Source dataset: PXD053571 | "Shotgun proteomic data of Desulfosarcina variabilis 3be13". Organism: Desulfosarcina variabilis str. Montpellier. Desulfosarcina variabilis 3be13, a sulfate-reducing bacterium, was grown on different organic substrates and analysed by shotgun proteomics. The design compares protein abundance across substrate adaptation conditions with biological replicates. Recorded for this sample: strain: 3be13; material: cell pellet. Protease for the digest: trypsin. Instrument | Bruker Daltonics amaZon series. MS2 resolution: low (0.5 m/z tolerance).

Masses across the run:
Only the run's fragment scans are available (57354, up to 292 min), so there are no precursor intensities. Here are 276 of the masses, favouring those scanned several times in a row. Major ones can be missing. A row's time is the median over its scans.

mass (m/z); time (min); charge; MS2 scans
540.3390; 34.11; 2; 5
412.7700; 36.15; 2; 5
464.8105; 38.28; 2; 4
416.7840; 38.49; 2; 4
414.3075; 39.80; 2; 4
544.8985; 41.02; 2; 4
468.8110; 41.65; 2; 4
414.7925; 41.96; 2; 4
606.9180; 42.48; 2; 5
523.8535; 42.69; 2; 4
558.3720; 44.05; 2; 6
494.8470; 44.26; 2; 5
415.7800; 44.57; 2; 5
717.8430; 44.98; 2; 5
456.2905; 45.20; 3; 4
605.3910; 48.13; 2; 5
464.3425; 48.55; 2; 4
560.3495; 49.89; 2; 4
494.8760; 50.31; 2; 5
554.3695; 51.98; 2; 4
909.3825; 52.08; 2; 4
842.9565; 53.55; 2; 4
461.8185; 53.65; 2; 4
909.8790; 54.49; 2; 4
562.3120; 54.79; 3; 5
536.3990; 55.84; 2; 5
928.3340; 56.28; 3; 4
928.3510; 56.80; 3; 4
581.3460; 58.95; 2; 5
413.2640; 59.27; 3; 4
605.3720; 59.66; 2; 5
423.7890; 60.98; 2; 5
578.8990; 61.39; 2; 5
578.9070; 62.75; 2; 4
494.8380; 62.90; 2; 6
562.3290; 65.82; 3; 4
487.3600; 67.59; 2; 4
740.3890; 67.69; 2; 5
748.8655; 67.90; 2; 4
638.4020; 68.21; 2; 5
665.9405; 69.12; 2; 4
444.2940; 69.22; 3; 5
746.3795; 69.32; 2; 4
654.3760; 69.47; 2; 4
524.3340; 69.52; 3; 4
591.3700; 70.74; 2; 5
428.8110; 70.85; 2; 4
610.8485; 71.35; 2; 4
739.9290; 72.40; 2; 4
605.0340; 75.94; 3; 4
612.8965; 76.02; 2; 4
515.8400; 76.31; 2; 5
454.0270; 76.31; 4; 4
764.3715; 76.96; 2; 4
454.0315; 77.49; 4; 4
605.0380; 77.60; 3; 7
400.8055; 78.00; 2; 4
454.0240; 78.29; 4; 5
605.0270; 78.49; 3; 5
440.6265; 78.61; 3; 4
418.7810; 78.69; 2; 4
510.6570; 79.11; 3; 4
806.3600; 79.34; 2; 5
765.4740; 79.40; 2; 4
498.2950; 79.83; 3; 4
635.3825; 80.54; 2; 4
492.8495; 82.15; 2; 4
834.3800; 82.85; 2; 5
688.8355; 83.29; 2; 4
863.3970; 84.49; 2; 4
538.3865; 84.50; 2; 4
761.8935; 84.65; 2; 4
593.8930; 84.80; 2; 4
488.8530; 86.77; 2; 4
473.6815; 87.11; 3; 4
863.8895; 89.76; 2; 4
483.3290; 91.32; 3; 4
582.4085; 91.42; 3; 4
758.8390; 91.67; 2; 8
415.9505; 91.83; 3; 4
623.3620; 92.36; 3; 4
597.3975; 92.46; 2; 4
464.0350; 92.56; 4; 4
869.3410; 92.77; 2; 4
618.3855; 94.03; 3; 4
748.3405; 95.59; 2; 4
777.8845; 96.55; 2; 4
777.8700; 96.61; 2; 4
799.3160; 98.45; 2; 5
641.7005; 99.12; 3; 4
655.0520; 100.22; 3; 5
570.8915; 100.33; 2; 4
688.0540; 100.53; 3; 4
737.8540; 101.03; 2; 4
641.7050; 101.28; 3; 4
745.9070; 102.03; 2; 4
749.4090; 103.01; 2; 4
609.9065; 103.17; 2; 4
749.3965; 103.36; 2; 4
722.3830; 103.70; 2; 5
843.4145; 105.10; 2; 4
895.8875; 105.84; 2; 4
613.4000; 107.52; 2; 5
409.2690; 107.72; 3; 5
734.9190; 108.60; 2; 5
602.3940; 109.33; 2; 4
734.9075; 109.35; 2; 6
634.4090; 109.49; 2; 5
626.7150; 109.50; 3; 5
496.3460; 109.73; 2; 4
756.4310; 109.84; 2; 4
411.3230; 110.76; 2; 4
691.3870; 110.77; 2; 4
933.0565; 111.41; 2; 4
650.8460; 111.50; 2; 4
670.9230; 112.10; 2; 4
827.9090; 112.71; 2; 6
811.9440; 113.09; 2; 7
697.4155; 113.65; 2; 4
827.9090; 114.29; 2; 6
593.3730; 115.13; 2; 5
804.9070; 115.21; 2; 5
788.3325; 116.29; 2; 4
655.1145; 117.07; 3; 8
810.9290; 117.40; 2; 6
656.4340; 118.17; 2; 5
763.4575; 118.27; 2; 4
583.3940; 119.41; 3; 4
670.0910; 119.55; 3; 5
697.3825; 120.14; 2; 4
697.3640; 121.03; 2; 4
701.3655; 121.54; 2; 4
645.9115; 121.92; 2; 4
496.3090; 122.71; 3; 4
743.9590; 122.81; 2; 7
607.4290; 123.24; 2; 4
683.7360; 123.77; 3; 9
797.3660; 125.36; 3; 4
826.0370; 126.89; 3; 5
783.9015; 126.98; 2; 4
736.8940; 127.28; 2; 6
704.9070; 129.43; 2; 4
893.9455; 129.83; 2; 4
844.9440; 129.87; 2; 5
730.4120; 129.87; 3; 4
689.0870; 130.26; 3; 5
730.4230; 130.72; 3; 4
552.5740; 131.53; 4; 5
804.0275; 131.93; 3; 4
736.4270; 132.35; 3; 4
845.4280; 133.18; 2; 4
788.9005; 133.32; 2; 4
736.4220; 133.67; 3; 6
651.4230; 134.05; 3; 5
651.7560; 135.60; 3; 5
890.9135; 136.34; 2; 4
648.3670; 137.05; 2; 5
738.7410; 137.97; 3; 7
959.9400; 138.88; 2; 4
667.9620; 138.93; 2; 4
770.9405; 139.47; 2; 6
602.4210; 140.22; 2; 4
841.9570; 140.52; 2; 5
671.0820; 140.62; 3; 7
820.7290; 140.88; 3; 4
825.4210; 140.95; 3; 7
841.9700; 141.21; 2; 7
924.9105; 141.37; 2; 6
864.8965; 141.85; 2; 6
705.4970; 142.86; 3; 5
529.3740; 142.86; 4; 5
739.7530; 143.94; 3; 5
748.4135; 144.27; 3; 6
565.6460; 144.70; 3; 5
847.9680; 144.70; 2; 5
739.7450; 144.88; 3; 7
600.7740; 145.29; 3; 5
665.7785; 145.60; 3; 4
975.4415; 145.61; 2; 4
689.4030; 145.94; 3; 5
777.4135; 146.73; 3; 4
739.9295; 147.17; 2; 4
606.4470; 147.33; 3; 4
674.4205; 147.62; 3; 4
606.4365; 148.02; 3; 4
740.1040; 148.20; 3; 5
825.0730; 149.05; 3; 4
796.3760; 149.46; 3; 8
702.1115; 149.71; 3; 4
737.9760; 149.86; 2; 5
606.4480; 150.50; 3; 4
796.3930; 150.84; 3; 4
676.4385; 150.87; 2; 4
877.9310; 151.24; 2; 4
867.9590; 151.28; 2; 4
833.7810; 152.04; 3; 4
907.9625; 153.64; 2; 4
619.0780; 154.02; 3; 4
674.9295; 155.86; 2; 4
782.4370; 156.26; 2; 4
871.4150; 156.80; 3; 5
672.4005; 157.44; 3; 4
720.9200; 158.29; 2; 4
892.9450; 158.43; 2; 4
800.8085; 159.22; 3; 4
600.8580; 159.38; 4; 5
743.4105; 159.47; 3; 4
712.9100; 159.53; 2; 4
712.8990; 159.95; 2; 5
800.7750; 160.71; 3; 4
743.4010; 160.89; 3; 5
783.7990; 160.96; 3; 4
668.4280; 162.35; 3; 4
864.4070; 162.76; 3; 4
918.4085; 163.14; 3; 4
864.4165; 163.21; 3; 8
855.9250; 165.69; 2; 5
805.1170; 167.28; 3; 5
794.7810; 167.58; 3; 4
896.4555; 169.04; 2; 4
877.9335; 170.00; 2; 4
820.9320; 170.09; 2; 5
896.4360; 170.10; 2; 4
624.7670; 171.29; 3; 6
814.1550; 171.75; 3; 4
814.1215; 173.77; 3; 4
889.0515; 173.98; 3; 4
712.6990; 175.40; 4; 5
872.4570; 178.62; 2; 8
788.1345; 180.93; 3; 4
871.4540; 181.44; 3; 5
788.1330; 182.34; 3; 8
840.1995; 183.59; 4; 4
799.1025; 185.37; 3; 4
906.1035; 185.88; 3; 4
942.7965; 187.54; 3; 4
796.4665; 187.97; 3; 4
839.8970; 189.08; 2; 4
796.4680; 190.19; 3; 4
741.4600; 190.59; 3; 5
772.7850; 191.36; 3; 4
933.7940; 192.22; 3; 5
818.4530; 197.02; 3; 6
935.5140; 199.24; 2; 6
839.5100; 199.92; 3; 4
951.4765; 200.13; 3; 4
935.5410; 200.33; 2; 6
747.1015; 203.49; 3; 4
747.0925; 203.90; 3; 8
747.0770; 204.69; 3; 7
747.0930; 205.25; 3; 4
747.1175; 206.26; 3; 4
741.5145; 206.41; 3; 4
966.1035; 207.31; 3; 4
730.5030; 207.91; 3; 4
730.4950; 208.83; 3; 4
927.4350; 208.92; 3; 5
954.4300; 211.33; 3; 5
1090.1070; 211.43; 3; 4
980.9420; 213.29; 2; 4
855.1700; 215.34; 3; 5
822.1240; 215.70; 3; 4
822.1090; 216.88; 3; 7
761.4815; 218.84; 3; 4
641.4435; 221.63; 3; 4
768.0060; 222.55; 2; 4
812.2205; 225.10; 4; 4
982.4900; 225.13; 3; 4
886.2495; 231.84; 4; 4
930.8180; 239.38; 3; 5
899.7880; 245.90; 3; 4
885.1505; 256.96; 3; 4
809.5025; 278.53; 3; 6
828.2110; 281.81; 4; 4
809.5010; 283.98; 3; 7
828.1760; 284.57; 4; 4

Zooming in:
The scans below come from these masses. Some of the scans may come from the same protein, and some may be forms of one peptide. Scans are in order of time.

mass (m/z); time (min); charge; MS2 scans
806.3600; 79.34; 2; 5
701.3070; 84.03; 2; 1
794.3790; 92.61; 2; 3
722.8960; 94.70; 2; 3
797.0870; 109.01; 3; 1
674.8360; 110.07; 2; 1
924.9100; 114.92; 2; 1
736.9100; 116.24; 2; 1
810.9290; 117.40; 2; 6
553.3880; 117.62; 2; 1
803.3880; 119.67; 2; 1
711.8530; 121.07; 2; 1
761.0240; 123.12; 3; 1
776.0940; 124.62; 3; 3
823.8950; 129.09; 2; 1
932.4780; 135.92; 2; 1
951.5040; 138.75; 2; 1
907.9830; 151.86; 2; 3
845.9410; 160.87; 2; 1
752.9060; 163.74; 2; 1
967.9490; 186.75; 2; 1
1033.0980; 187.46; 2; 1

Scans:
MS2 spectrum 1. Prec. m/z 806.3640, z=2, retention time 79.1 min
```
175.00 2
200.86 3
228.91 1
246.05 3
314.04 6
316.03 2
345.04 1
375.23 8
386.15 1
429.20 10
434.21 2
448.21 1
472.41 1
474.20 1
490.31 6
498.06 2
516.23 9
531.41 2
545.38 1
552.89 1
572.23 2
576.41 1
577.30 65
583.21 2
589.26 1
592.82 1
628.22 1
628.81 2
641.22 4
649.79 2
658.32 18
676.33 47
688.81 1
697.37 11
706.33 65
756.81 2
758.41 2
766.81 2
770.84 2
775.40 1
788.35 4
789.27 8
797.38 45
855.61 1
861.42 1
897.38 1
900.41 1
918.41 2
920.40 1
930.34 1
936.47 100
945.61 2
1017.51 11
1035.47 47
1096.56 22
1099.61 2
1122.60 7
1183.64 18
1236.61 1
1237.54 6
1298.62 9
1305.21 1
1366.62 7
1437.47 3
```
Candidate: AELDSC(cam)PYVSDEAR (prob. 0.99)
Peak annotations: 246.05 -> y_2; 375.23 -> y_3; 429.20 -> b_4; 490.31 -> y_4; 516.23 -> b_5; 577.30 -> y_5; 649.79 -> y_11++; 658.32 -> b_6-H2O or y_6-H2O; 676.33 -> y_6 or b_6; 697.37 -> y_12-H2O++; 706.33 -> y_12++; 797.38 -> precursor-H2O++; 936.47 -> y_8; 1017.51 -> b_9-H2O; 1035.47 -> b_9; 1096.56 -> y_9; 1122.60 -> b_10; 1183.64 -> y_10; 1237.54 -> b_11; 1298.62 -> y_11; 1366.62 -> b_12; 1437.47 -> b_13

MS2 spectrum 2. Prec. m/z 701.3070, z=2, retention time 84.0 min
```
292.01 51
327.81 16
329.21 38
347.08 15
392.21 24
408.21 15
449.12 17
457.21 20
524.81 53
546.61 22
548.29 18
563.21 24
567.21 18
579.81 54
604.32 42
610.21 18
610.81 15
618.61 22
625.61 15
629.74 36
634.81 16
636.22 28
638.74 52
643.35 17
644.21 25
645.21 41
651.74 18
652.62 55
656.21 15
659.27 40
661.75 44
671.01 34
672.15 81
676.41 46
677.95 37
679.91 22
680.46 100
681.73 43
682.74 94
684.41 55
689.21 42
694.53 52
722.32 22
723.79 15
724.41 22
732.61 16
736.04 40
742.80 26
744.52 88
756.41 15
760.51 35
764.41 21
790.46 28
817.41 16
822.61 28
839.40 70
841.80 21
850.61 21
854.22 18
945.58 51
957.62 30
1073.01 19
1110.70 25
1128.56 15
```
Candidate: YQTGIMC(cam)VGC(cam)GR (prob. 0.70)
Peak annotations: 292.01 -> b_2; 392.21 -> y_3; 449.12 -> y_4; 548.29 -> y_5; 563.21 -> b_5; 676.41 -> b_6-H2O; 694.53 -> b_6; 839.40 -> y_7; 854.22 -> b_7; 1110.70 -> y_10

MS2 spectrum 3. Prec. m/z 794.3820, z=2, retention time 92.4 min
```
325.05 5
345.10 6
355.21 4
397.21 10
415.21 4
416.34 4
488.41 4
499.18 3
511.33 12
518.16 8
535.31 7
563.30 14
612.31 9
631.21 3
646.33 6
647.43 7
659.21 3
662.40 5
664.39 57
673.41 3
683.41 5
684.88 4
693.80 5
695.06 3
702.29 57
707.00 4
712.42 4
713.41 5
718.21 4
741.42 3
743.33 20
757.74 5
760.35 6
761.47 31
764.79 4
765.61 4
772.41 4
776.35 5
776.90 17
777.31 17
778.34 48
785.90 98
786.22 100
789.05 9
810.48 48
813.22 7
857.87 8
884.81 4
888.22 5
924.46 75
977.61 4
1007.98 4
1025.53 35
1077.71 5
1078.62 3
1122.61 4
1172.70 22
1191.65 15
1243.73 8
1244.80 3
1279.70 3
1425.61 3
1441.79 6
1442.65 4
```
Candidate: ALC(cam)AFTNPTTNSYK (prob. 0.99)
Peak annotations: 345.10 -> b_3; 397.21 -> y_3; 511.33 -> y_4; 535.31 -> a_5; 563.30 -> b_5; 612.31 -> y_5; 646.33 -> b_6-H2O; 664.39 -> b_6; 702.29 -> y_12++; 713.41 -> y_6; 760.35 -> b_7-H2O; 778.34 -> b_7; 810.48 -> y_7; 924.46 -> y_8; 1025.53 -> y_9; 1172.70 -> y_10; 1191.65 -> b_11; 1243.73 -> y_11; 1244.80 -> y_11 iso1; 1441.79 -> b_13; 1442.65 -> b_13 iso1

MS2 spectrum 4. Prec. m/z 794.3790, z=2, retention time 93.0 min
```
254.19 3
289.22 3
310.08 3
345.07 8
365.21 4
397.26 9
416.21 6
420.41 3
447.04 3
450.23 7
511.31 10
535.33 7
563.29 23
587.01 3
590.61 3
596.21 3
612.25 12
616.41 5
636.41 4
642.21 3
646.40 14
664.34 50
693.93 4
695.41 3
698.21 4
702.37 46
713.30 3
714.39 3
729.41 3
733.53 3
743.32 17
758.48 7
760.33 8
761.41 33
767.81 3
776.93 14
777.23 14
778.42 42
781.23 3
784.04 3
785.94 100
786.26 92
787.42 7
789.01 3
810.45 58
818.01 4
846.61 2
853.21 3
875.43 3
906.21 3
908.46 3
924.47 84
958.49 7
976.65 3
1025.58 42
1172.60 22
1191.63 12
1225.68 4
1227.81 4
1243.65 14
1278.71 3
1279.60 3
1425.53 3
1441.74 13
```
Same precursor as scan 3. Shared peaks include that scan's y_5, y_6, y_7, y_8, y_9, y_10, y_11 and y_12++.
Candidate: ALC(cam)AFTNPTTNSYK (prob. 0.99)
Peak annotations: 310.08 -> y_2; 345.07 -> b_3; 397.26 -> y_3; 416.21 -> b_4; 511.31 -> y_4; 535.33 -> a_5; 563.29 -> b_5; 587.01 -> y_10++; 612.25 -> y_5; 636.41 -> a_6; 646.40 -> b_6-H2O; 664.34 -> b_6; 695.41 -> y_6-H2O; 702.37 -> y_12++; 713.30 -> y_6; 760.33 -> b_7-H2O; 761.41 -> b_7-NH3; 778.42 -> b_7; 786.26 -> precursor-NH3++; 810.45 -> y_7; 875.43 -> b_8; 924.47 -> y_8; 958.49 -> b_9-H2O; 976.65 -> b_9; 1025.58 -> y_9; 1172.60 -> y_10; 1191.63 -> b_11; 1225.68 -> y_11-H2O; 1243.65 -> y_11; 1278.71 -> b_12; 1441.74 -> b_13

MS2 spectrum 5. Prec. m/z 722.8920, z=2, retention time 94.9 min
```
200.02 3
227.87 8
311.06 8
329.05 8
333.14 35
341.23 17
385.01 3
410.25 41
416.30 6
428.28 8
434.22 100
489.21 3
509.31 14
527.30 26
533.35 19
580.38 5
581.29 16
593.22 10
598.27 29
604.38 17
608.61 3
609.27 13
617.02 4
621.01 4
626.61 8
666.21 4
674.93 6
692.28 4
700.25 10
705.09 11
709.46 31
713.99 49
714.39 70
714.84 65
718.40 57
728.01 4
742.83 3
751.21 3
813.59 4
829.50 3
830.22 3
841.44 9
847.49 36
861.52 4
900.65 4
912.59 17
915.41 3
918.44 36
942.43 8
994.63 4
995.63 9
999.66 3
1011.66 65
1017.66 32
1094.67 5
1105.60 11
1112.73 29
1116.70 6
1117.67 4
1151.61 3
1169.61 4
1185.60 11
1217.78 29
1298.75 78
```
Candidate: NITVVAENAVTGEK (prob. 0.99)
Peak annotations: 200.02 -> a_2; 311.06 -> b_3-H2O; 329.05 -> b_3; 333.14 -> y_3; 410.25 -> b_4-H2O; 416.30 -> y_4-H2O; 428.28 -> b_4; 434.22 -> y_4; 509.31 -> b_5-H2O or y_10++; 527.30 -> b_5; 533.35 -> y_5; 580.38 -> b_6-H2O; 581.29 -> b_6-NH3; 598.27 -> b_6; 604.38 -> y_6; 609.27 -> y_12++; 666.21 -> y_13++; 709.46 -> b_7-H2O; 713.99 -> precursor-H2O++; 714.84 -> precursor-NH3++; 718.40 -> y_7; 813.59 -> a_8; 829.50 -> y_8-H2O; 841.44 -> b_8; 847.49 -> y_8; 900.65 -> y_9-H2O; 912.59 -> b_9; 918.44 -> y_9; 994.63 -> b_10-NH3; 999.66 -> y_10-H2O; 1011.66 -> b_10; 1017.66 -> y_10; 1094.67 -> b_11-H2O; 1112.73 -> b_11; 1116.70 -> y_11; 1117.67 -> y_11 iso1; 1151.61 -> b_12-H2O; 1169.61 -> b_12; 1217.78 -> y_12; 1298.75 -> b_13

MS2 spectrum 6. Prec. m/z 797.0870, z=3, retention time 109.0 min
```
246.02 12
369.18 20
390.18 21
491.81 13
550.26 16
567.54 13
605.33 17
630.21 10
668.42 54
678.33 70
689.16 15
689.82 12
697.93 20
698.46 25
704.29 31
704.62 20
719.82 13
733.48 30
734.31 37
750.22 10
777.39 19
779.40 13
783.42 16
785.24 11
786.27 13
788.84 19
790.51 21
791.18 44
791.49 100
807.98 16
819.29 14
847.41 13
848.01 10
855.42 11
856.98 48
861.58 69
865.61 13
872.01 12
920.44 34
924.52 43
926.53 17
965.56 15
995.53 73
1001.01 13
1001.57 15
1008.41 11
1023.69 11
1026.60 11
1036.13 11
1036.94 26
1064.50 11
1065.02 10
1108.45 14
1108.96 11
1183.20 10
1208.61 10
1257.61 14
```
Candidate: IVRPSDDKAPESVAFVQC(cam)AGSR (prob. 0.99)
Peak annotations: 369.18 -> b_3; 390.18 -> y_4; 491.81 -> b_9++; 550.26 -> y_5; 668.42 -> b_6; 678.33 -> y_6; 697.93 -> b_13++; 704.29 -> y_13++; 733.48 -> b_14++; 777.39 -> y_7; 783.42 -> b_7; 791.49 -> precursor-H2O+++; 861.58 -> y_16++; 920.44 -> b_17++; 924.52 -> y_8; 965.56 -> b_9-NH3; 995.53 -> y_9; 1036.13 -> b_19++; 1064.50 -> b_20++; 1208.61 -> b_11

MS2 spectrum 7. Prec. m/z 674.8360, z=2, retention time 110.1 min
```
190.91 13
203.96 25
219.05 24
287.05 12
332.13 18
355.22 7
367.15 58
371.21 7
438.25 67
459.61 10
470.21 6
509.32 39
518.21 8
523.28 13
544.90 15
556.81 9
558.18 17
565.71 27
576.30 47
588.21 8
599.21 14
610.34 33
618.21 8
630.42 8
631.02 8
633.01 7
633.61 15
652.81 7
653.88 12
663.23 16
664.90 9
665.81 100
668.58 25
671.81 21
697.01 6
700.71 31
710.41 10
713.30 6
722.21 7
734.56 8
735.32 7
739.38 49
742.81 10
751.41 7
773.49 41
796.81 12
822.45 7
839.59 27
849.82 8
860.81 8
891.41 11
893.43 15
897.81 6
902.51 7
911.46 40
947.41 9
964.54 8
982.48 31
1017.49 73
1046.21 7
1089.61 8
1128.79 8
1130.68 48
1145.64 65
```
Candidate: AFIDEYTAAYGK (prob. 0.99)
Peak annotations: 219.05 -> b_2; 332.13 -> b_3; 367.15 -> y_3; 438.25 -> y_4; 509.32 -> y_5; 556.81 -> y_10-H2O++; 565.71 -> y_10++; 576.30 -> b_5; 610.34 -> y_6; 630.42 -> y_11-H2O++; 665.81 -> precursor-H2O++; 739.38 -> b_6; 773.49 -> y_7; 822.45 -> b_7-H2O; 893.43 -> b_8-H2O; 902.51 -> y_8; 911.46 -> b_8; 964.54 -> b_9-H2O; 982.48 -> b_9; 1017.49 -> y_9; 1130.68 -> y_10; 1145.64 -> b_10

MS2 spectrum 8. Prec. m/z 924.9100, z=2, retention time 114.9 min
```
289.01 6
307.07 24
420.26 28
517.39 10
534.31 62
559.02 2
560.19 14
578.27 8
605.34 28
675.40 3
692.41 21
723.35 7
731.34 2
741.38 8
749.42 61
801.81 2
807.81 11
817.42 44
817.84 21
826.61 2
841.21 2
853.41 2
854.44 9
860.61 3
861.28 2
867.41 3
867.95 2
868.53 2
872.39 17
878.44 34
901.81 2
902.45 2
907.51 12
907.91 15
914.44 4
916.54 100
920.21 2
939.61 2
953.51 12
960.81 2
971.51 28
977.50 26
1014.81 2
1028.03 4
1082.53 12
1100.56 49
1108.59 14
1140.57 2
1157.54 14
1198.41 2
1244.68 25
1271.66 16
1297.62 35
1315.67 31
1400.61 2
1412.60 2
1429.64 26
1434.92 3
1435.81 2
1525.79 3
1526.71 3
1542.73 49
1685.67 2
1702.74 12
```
Candidate: DTPTYYMVEGSANIC(cam)K (prob. 0.99)
Peak annotations: 307.07 -> y_2; 420.26 -> y_3; 517.39 -> y_4-NH3; 534.31 -> y_4; 560.19 -> b_5-H2O; 578.27 -> b_5; 605.34 -> y_5; 675.40 -> y_6-NH3; 692.41 -> y_6; 723.35 -> b_6-H2O; 741.38 -> b_6; 749.42 -> y_7; 854.44 -> b_7-H2O; 861.28 -> y_8-NH3; 867.41 -> y_15++; 872.39 -> b_7; 878.44 -> y_8; 953.51 -> b_8-H2O; 971.51 -> b_8; 977.50 -> y_9; 1082.53 -> b_9-H2O; 1100.56 -> b_9; 1108.59 -> y_10; 1157.54 -> b_10; 1244.68 -> b_11; 1271.66 -> y_11; 1297.62 -> b_12-H2O; 1315.67 -> b_12; 1412.60 -> b_13-NH3; 1429.64 -> b_13; 1525.79 -> b_14-NH3; 1526.71 -> b_14-NH3 iso1; 1542.73 -> b_14; 1685.67 -> b_15-NH3; 1702.74 -> b_15

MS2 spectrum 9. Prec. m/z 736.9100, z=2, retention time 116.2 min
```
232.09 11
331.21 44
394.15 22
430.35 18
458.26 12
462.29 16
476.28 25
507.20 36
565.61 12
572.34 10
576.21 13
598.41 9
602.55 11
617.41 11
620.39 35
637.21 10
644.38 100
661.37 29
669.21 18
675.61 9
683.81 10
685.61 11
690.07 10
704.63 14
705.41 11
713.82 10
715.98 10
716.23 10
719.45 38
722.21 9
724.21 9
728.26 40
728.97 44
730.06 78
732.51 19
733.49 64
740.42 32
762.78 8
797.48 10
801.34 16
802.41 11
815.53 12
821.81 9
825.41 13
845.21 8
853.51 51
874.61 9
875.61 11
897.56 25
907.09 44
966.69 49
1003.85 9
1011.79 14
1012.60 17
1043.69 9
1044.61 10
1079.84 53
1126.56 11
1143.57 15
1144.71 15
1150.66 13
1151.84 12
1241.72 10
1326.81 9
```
Candidate: GQHALIIYDDLSK (prob. 0.99)
Peak annotations: 394.15 -> b_4; 462.29 -> y_4; 507.20 -> b_5; 620.39 -> b_6; 644.38 -> y_11++; 728.26 -> precursor-H2O++; 733.49 -> b_7; 740.42 -> y_6; 853.51 -> y_7; 966.69 -> y_8; 1079.84 -> y_9; 1126.56 -> b_10; 1150.66 -> y_10; 1326.81 -> b_12

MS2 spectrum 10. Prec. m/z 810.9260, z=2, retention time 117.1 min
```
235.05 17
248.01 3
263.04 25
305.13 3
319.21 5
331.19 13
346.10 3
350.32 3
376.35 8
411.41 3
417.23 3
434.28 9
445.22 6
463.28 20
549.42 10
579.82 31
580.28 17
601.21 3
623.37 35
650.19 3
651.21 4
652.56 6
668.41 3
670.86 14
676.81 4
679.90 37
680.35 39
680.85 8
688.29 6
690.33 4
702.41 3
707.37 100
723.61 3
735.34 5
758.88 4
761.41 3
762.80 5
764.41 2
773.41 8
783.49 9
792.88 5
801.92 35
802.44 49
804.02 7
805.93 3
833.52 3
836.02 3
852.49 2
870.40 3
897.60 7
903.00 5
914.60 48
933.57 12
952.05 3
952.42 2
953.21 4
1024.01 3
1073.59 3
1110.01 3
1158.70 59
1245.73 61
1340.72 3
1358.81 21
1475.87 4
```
Candidate: YVISPQIIGTDDATK (prob. 0.99)
Peak annotations: 263.04 -> b_2; 319.21 -> y_3; 376.35 -> b_3; 417.23 -> y_4-NH3; 434.28 -> y_4; 463.28 -> b_4; 549.42 -> y_5; 579.82 -> y_11++; 623.37 -> y_12++; 670.86 -> y_13-H2O++; 680.35 -> y_13++; 690.33 -> y_7-NH3; 707.37 -> y_7; 783.49 -> b_7-H2O; 801.92 -> precursor-H2O++; 897.60 -> b_8-NH3; 914.60 -> b_8; 933.57 -> y_9; 1158.70 -> y_11; 1245.73 -> y_12; 1340.72 -> y_13-H2O; 1358.81 -> y_13

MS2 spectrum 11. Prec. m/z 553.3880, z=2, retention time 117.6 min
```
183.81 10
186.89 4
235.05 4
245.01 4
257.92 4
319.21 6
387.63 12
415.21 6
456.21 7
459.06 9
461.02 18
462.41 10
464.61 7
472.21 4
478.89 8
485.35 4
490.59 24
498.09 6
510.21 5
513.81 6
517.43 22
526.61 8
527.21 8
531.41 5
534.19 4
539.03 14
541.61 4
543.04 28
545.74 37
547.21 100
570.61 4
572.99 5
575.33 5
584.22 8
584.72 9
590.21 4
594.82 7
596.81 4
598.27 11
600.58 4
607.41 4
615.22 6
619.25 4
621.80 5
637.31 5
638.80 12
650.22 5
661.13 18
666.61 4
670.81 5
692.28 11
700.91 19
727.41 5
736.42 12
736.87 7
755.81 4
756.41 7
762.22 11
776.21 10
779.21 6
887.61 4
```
Candidate: none found

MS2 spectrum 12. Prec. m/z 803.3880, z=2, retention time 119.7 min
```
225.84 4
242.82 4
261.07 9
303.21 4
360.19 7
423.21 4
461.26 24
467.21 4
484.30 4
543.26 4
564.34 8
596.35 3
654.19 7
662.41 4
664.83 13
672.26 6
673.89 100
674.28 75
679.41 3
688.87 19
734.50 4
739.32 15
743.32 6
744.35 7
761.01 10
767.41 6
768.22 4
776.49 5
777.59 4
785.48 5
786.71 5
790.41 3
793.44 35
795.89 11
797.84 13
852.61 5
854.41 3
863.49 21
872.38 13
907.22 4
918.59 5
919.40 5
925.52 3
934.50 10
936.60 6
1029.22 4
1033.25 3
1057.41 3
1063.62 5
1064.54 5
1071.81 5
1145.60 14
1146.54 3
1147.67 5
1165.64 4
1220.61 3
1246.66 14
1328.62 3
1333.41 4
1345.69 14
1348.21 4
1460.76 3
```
Candidate: AGMPWEAEC(cam)ITVNK (prob. 0.99)
Peak annotations: 261.07 -> y_2; 360.19 -> y_3; 461.26 -> y_4; 543.26 -> b_5; 654.19 -> b_6-H2O; 664.83 -> y_11-H2O++; 672.26 -> b_6; 673.89 -> y_11++; 734.50 -> y_6; 739.32 -> y_12++; 743.32 -> b_7; 854.41 -> b_8-H2O; 863.49 -> y_7; 872.38 -> b_8; 934.50 -> y_8; 1063.62 -> y_9; 1145.60 -> b_10; 1146.54 -> b_10 iso1; 1246.66 -> b_11; 1345.69 -> b_12; 1460.76 -> y_12-NH3

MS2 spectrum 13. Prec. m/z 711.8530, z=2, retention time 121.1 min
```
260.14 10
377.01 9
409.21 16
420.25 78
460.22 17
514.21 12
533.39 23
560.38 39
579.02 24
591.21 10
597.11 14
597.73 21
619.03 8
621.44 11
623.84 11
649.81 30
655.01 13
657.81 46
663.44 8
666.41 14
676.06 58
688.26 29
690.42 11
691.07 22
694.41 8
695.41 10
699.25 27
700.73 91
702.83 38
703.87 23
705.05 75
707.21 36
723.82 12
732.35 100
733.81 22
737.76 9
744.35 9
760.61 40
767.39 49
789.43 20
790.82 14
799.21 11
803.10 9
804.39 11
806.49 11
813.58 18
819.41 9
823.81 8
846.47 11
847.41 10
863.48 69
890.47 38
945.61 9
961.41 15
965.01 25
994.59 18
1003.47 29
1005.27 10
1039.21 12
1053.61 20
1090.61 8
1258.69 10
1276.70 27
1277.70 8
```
Candidate: DLEAMGADSIC(cam)IK (prob. 0.99)
Peak annotations: 260.14 -> y_2; 420.25 -> y_3; 533.39 -> y_4; 560.38 -> b_5; 688.26 -> b_7; 702.83 -> precursor-H2O++; 789.43 -> y_7-NH3; 806.49 -> y_7; 846.47 -> y_8-NH3; 863.48 -> y_8; 890.47 -> b_9; 994.59 -> y_9; 1003.47 -> b_10; 1258.69 -> b_12-H2O; 1276.70 -> b_12; 1277.70 -> b_12 iso1

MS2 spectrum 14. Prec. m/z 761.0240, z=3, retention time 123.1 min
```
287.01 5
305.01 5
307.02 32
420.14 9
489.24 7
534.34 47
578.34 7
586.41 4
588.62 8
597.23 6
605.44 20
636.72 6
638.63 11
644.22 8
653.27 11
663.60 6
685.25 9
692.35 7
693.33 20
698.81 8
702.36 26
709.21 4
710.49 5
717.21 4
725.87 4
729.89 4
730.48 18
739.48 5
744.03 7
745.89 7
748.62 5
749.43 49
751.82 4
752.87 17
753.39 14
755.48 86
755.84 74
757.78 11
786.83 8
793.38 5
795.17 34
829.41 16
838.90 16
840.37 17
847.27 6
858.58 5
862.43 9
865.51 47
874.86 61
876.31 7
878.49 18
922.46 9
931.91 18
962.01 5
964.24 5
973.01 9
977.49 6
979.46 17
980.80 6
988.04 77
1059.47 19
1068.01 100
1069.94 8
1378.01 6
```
Against scan 8, the neutral mass is about 432.24 Da heavier. Shared peaks include scan 8's y_2, y_3, y_4, y_5, y_6, y_7, y_8 and y_9.
Candidate: IYRDTPTYYMVEGSANIC(cam)K (prob. 0.99)
Peak annotations: 307.02 -> y_2; 420.14 -> y_3; 489.24 -> y_9++; 534.34 -> y_4; 578.34 -> b_9-H2O++; 605.44 -> y_5; 653.27 -> b_10++; 692.35 -> y_6; 693.33 -> b_11-H2O++; 702.36 -> b_11++; 749.43 -> y_7; 795.17 -> b_13++; 829.41 -> b_7-H2O; 838.90 -> b_14++; 858.58 -> y_15-H2O++; 865.51 -> b_15-H2O++; 874.86 -> b_15++; 878.49 -> y_8; 922.46 -> b_16-H2O++; 931.91 -> b_16++; 977.49 -> y_9; 979.46 -> b_17-H2O++ or b_17-NH3++; 988.04 -> b_17++; 1059.47 -> b_18-H2O++ or b_18-NH3++; 1068.01 -> b_18++

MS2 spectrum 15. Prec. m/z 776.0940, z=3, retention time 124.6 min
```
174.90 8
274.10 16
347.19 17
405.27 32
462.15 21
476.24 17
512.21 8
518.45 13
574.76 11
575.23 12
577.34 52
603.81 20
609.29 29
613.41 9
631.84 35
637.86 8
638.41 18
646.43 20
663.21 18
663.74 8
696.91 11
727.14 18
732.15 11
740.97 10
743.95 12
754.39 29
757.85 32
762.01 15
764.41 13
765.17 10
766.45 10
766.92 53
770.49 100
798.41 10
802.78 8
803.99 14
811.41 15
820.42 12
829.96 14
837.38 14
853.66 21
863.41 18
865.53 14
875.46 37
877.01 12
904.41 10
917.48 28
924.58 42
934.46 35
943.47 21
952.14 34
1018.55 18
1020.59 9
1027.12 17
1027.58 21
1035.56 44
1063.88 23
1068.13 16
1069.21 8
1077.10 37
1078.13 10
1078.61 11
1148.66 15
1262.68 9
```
Candidate: AKPLVGNVDAVNITDNQTAMVR (prob. 0.99)
Peak annotations: 274.10 -> y_2; 405.27 -> y_3; 476.24 -> y_4; 518.45 -> y_9++; 577.34 -> y_5; 631.84 -> y_11++; 646.43 -> b_13++; 696.91 -> b_14++; 754.39 -> b_15++; 770.49 -> precursor-H2O+++; 811.41 -> b_16++; 875.46 -> b_17++; 934.46 -> y_8; 1027.12 -> b_20++; 1035.56 -> y_9; 1148.66 -> y_10; 1262.68 -> y_11

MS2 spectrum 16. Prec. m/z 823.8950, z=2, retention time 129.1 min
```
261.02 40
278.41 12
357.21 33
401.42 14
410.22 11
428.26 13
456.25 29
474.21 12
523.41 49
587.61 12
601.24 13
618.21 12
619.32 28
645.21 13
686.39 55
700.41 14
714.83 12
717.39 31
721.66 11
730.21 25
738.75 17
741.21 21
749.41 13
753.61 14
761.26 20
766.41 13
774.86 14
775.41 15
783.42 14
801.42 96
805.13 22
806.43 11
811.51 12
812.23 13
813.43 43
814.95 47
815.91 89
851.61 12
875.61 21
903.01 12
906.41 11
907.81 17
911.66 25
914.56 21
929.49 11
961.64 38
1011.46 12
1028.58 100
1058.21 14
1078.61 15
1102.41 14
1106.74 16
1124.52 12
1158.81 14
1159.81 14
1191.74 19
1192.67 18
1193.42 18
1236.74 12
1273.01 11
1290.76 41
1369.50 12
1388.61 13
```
Candidate: LGGEVYNLDYYVNK (prob. 0.99)
Peak annotations: 261.02 -> y_2; 357.21 -> b_4; 428.26 -> a_5; 456.25 -> b_5; 523.41 -> y_4; 619.32 -> b_6; 686.39 -> y_5; 783.42 -> y_6-H2O; 801.42 -> y_6; 814.95 -> precursor-H2O++; 914.56 -> y_7; 961.64 -> b_9; 1028.58 -> y_8; 1124.52 -> b_10; 1191.74 -> y_9; 1290.76 -> y_10

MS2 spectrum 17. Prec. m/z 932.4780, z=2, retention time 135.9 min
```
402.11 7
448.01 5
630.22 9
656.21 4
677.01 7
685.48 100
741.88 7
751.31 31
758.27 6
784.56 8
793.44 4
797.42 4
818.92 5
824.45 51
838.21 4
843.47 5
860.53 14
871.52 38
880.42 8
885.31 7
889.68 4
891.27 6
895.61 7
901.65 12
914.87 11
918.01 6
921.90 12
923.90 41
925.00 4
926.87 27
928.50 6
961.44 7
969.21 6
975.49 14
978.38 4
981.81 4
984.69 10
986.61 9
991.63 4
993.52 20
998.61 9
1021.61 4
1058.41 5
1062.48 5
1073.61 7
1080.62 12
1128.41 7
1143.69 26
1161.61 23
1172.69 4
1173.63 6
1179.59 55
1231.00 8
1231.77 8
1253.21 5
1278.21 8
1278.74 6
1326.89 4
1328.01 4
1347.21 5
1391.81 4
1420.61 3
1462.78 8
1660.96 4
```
Candidate: TDFPSSGTSISVPSVVVGK (prob. 0.99)
Peak annotations: 685.48 -> y_7; 751.31 -> y_16++; 784.56 -> y_8; 793.44 -> b_8; 824.45 -> y_17++; 871.52 -> y_9; 880.42 -> b_9; 923.90 -> precursor-H2O++; 975.49 -> b_10-H2O; 984.69 -> y_10; 993.52 -> b_10; 1062.48 -> b_11-H2O; 1080.62 -> b_11; 1161.61 -> b_12-H2O; 1172.69 -> y_12; 1179.59 -> b_12; 1462.78 -> b_15; 1660.96 -> b_17

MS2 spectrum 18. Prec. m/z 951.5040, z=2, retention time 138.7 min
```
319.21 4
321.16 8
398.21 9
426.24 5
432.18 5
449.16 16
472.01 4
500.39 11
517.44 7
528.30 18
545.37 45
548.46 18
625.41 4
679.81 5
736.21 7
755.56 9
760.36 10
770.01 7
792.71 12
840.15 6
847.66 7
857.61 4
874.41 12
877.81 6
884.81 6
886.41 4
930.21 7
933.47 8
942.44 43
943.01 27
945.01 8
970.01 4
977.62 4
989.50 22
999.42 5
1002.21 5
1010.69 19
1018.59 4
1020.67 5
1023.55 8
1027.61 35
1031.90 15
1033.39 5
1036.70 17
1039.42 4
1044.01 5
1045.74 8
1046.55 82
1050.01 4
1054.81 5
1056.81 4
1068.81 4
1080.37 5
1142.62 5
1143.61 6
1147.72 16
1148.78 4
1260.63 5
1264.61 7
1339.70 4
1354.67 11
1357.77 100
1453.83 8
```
Candidate: IGFNIPLTGDNPDVGASSK (prob. 0.99)
Peak annotations: 321.16 -> y_3; 449.16 -> y_5; 517.44 -> a_5; 528.30 -> b_5-NH3; 545.37 -> b_5; 548.46 -> y_6; 625.41 -> b_6-NH3; 755.56 -> b_7; 760.36 -> y_8; 874.41 -> y_9; 942.44 -> precursor-H2O++; 989.50 -> y_10; 1010.69 -> b_10-H2O; 1046.55 -> y_11; 1142.62 -> b_11; 1147.72 -> y_12; 1148.78 -> y_12 iso1; 1260.63 -> y_13; 1339.70 -> y_14-H2O; 1354.67 -> b_13; 1357.77 -> y_14

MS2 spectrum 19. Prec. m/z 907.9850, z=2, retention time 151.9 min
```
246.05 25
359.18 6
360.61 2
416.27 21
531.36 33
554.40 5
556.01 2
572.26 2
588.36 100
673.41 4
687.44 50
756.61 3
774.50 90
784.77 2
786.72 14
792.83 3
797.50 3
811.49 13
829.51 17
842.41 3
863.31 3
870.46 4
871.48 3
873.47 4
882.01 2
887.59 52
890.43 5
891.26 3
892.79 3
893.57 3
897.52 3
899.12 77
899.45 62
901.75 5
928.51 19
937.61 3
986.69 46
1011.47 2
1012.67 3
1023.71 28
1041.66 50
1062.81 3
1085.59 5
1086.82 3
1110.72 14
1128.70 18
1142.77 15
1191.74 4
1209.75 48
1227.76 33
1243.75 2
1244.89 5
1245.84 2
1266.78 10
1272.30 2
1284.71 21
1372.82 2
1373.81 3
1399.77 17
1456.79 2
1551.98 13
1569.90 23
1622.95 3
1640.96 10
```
Candidate: IELSETGVVLSVGDGIAR (prob. 0.99)
Peak annotations: 246.05 -> y_2; 359.18 -> y_3; 416.27 -> y_4; 531.36 -> y_5; 554.40 -> b_5-H2O; 572.26 -> b_5; 588.36 -> y_6; 673.41 -> b_6; 687.44 -> y_7; 756.61 -> y_8-H2O; 774.50 -> y_8; 811.49 -> b_8-H2O; 829.51 -> b_8; 870.46 -> y_9-NH3; 871.48 -> y_9-NH3 iso1; 887.59 -> y_9; 899.12 -> precursor-H2O++; 928.51 -> b_9; 986.69 -> y_10; 1023.71 -> b_10-H2O; 1041.66 -> b_10; 1085.59 -> y_11; 1110.72 -> b_11-H2O; 1128.70 -> b_11; 1142.77 -> y_12; 1209.75 -> b_12-H2O; 1227.76 -> b_12; 1243.75 -> y_13; 1266.78 -> b_13-H2O; 1284.71 -> b_13; 1372.82 -> y_14; 1399.77 -> b_14; 1456.79 -> b_15; 1551.98 -> b_16-H2O; 1569.90 -> b_16; 1622.95 -> b_17-H2O; 1640.96 -> b_17

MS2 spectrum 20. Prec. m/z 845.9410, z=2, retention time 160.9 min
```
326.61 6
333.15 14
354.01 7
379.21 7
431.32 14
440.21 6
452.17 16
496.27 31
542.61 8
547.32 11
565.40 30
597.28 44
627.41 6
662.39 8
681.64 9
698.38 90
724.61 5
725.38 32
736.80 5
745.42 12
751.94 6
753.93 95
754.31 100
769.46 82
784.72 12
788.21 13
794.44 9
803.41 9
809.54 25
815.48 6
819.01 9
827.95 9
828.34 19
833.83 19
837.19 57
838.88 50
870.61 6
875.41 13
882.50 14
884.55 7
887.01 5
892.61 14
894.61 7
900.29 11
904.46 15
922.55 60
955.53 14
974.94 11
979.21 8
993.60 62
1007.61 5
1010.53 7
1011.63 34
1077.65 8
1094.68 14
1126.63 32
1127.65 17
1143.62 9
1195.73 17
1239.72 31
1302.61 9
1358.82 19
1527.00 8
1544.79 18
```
Candidate: AIGPILDELADTYGDK (prob. 0.98)
Peak annotations: 547.32 -> b_6-H2O; 565.40 -> b_6; 662.39 -> b_7-H2O; 698.38 -> y_6; 725.38 -> y_13++; 754.31 -> y_14++; 769.46 -> y_7; 809.54 -> b_8; 837.19 -> precursor-H2O++; 882.50 -> y_8; 894.61 -> a_9; 922.55 -> b_9; 993.60 -> b_10; 1011.63 -> y_9; 1126.63 -> y_10; 1127.65 -> y_10 iso1; 1239.72 -> y_11; 1544.79 -> b_15

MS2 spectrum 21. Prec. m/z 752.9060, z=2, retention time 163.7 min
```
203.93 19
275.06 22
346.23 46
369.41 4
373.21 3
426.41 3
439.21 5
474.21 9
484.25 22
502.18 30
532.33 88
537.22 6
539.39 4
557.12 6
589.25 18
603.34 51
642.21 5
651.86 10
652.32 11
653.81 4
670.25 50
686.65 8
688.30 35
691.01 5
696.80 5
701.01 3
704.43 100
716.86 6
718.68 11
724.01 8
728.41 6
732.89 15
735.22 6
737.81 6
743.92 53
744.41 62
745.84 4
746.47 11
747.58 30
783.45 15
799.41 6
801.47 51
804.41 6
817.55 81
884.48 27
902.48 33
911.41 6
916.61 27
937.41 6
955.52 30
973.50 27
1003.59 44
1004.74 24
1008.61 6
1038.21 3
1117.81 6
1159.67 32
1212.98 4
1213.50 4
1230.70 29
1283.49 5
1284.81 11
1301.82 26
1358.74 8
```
Candidate: DSEGLSVLTAWAAGK (prob. 0.99)
Peak annotations: 275.06 -> y_3; 346.23 -> y_4; 474.21 -> a_5; 484.25 -> b_5-H2O; 502.18 -> b_5; 532.33 -> y_5; 589.25 -> b_6; 603.34 -> y_6; 652.32 -> y_13++; 670.25 -> b_7-H2O; 688.30 -> b_7; 704.43 -> y_7; 743.92 -> precursor-H2O++; 783.45 -> b_8-H2O; 799.41 -> y_8-H2O; 801.47 -> b_8; 817.55 -> y_8; 884.48 -> b_9-H2O; 902.48 -> b_9; 916.61 -> y_9; 955.52 -> b_10-H2O; 973.50 -> b_10; 1003.59 -> y_10; 1004.74 -> y_10 iso1; 1159.67 -> b_11; 1230.70 -> b_12; 1284.81 -> y_13-H2O; 1358.74 -> b_14

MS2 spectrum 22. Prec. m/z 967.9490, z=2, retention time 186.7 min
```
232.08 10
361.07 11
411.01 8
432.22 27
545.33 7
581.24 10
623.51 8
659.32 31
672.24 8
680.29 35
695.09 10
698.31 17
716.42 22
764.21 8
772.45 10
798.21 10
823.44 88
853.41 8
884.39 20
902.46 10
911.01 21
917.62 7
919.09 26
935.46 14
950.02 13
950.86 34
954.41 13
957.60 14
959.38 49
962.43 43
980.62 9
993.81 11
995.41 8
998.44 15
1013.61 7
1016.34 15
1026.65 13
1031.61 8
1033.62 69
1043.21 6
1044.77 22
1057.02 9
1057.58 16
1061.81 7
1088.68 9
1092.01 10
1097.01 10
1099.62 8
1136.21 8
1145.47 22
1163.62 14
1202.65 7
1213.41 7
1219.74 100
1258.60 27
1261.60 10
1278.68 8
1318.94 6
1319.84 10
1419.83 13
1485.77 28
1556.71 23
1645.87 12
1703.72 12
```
Candidate: EC(cam)PETVWNFINLAEGR (prob. 0.99)
Peak annotations: 232.08 -> y_2; 361.07 -> y_3; 432.22 -> y_4; 545.33 -> y_5; 659.32 -> y_6; 698.31 -> b_6-H2O; 716.42 -> b_6; 772.45 -> y_7; 823.44 -> y_14++; 884.39 -> b_7-H2O; 902.46 -> b_7; 959.38 -> precursor-H2O++; 998.44 -> b_8-H2O; 1016.34 -> b_8; 1033.62 -> y_9; 1145.47 -> b_9-H2O; 1163.62 -> b_9; 1202.65 -> y_10-NH3; 1219.74 -> y_10; 1258.60 -> b_10-H2O; 1318.94 -> y_11; 1419.83 -> y_12; 1485.77 -> b_12-H2O; 1556.71 -> b_13-H2O; 1645.87 -> y_14; 1703.72 -> b_14

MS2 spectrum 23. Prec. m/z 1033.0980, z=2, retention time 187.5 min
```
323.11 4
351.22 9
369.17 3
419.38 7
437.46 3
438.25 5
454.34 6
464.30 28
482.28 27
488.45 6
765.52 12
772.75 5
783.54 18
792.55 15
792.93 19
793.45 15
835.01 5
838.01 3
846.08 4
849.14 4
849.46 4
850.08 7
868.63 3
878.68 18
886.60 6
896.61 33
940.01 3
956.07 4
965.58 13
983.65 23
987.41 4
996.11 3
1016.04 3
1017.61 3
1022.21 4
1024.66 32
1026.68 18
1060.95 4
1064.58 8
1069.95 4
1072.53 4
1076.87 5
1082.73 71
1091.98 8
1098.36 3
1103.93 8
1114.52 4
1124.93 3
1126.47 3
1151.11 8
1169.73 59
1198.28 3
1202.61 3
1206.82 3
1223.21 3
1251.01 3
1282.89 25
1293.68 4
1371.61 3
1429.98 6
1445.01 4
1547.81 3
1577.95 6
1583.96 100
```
Candidate: LGPTLPGFLSPNVANVLVEK (prob. 0.90)
Peak annotations: 351.22 -> b_4-H2O; 369.17 -> b_4; 454.34 -> a_5; 464.30 -> b_5-H2O; 482.28 -> b_5; 488.45 -> y_4; 765.52 -> b_8-H2O; 783.54 -> b_8; 792.93 -> y_15++; 849.14 -> y_16++; 868.63 -> a_9; 878.68 -> b_9-H2O; 896.61 -> b_9; 965.58 -> b_10-H2O; 983.65 -> b_10; 1082.73 -> y_10; 1169.73 -> y_11; 1282.89 -> y_12; 1293.68 -> b_13; 1429.98 -> y_13; 1577.95 -> b_16; 1583.96 -> y_15

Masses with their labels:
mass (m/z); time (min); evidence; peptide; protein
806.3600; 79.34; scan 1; AELDSC(cam)PYVSDEAR; a variant or close relative of Corrinoid/iron-sulfur protein large subunit (A0A5K7ZZ20)
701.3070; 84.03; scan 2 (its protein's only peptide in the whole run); YQTGIMC(cam)VGC(cam)GR (uncertain); 4Fe-4S ferredoxin (A0A5K7ZIZ9), if the peptide is right (rests on one peptide)
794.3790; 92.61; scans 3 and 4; ALC(cam)AFTNPTTNSYK; glnA
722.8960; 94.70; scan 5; NITVVAENAVTGEK; Heterodisulfide reductase subunit A (A0A5K7ZVP1)
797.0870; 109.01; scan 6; IVRPSDDKAPESVAFVQC(cam)AGSR; Heterodisulfide reductase subunit A (A0A5K7ZVP1)
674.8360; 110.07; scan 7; AFIDEYTAAYGK; Branched-chain amino acid ABC transporter substrate-binding protein (A0A5K7ZHU2)
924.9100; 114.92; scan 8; DTPTYYMVEGSANIC(cam)K; acdB
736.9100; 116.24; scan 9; GQHALIIYDDLSK; atpA
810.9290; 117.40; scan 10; YVISPQIIGTDDATK; Heterodisulfide reductase subunit A (A0A5K7ZVP1)
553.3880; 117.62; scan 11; unassigned; -
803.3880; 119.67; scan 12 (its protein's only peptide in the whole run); AGMPWEAEC(cam)ITVNK; Acetyl-CoA acetyltransferase (A0A5K7Z6A0) (rests on one peptide)
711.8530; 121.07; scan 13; DLEAMGADSIC(cam)IK; Pyruvate carboxylase (A0A5K7Z5M5)
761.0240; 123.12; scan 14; IYRDTPTYYMVEGSANIC(cam)K; acdB
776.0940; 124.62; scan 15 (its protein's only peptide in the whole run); AKPLVGNVDAVNITDNQTAMVR; Methylenetetrahydrofolate reductase (A0A5K7ZPP3) (rests on one peptide)
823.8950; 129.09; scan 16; LGGEVYNLDYYVNK; Pyruvate carboxylase (A0A5K7Z5M5)
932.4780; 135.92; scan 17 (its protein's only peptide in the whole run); TDFPSSGTSISVPSVVVGK; cheX64H (rests on one peptide)
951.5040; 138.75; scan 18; IGFNIPLTGDNPDVGASSK; Branched-chain amino acid ABC transporter substrate-binding protein (A0A5K7ZHU2)
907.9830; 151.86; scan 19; IELSETGVVLSVGDGIAR; atpA
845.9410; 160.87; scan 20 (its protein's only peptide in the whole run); AIGPILDELADTYGDK; Thioredoxin (A0A5K7ZY45) (rests on one peptide)
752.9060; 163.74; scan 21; DSEGLSVLTAWAAGK; Corrinoid/iron-sulfur protein large subunit (A0A5K7ZZ20)
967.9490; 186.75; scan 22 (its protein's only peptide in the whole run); EC(cam)PETVWNFINLAEGR; Peptidyl-prolyl cis-trans isomerase (A0A5K7ZDS0) (rests on one peptide)
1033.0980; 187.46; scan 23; LGPTLPGFLSPNVANVLVEK; Hydroxylamine reductase (A0A5K7YXN8)

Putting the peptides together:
- Scans 1 and 21: 2 peptides of Corrinoid/iron-sulfur protein large subunit (DSCO28_59720, A0A5K7ZZ20, Desulfosarcina ovata) or of its close relatives.
- Scans 5, 6 and 10: 3 peptides of Heterodisulfide reductase subunit A (DSCO28_47920, A0A5K7ZVP1, Desulfosarcina ovata). These scans cover residues 152-166, 237-258 and 335-348 of its 425 residues.
- Scans 7 and 18: 2 peptides of Branched-chain amino acid ABC transporter substrate-binding protein (DSCO28_11220, A0A5K7ZHU2, Desulfosarcina ovata). These scans cover residues 33-51 and 293-304 of its 390 residues.
- Scans 8 and 14: 2 peptides of Acyl-CoA dehydrogenase (acdB, A0A5K7ZGC2, Desulfosarcina widdelii). These scans cover residues 354-372 of its 387 residues.
- Scans 9 and 19: 2 peptides of ATP synthase subunit alpha (atpA, A0A5K7ZZS8, Desulfosarcina ovata). These scans cover residues 23-40 and 253-265 of its 505 residues.
- Scans 13 and 16: 2 peptides of Pyruvate carboxylase (DSCW_37250, A0A5K7Z5M5, Desulfosarcina widdelii). These scans cover residues 173-186 and 189-201 of its 676 residues.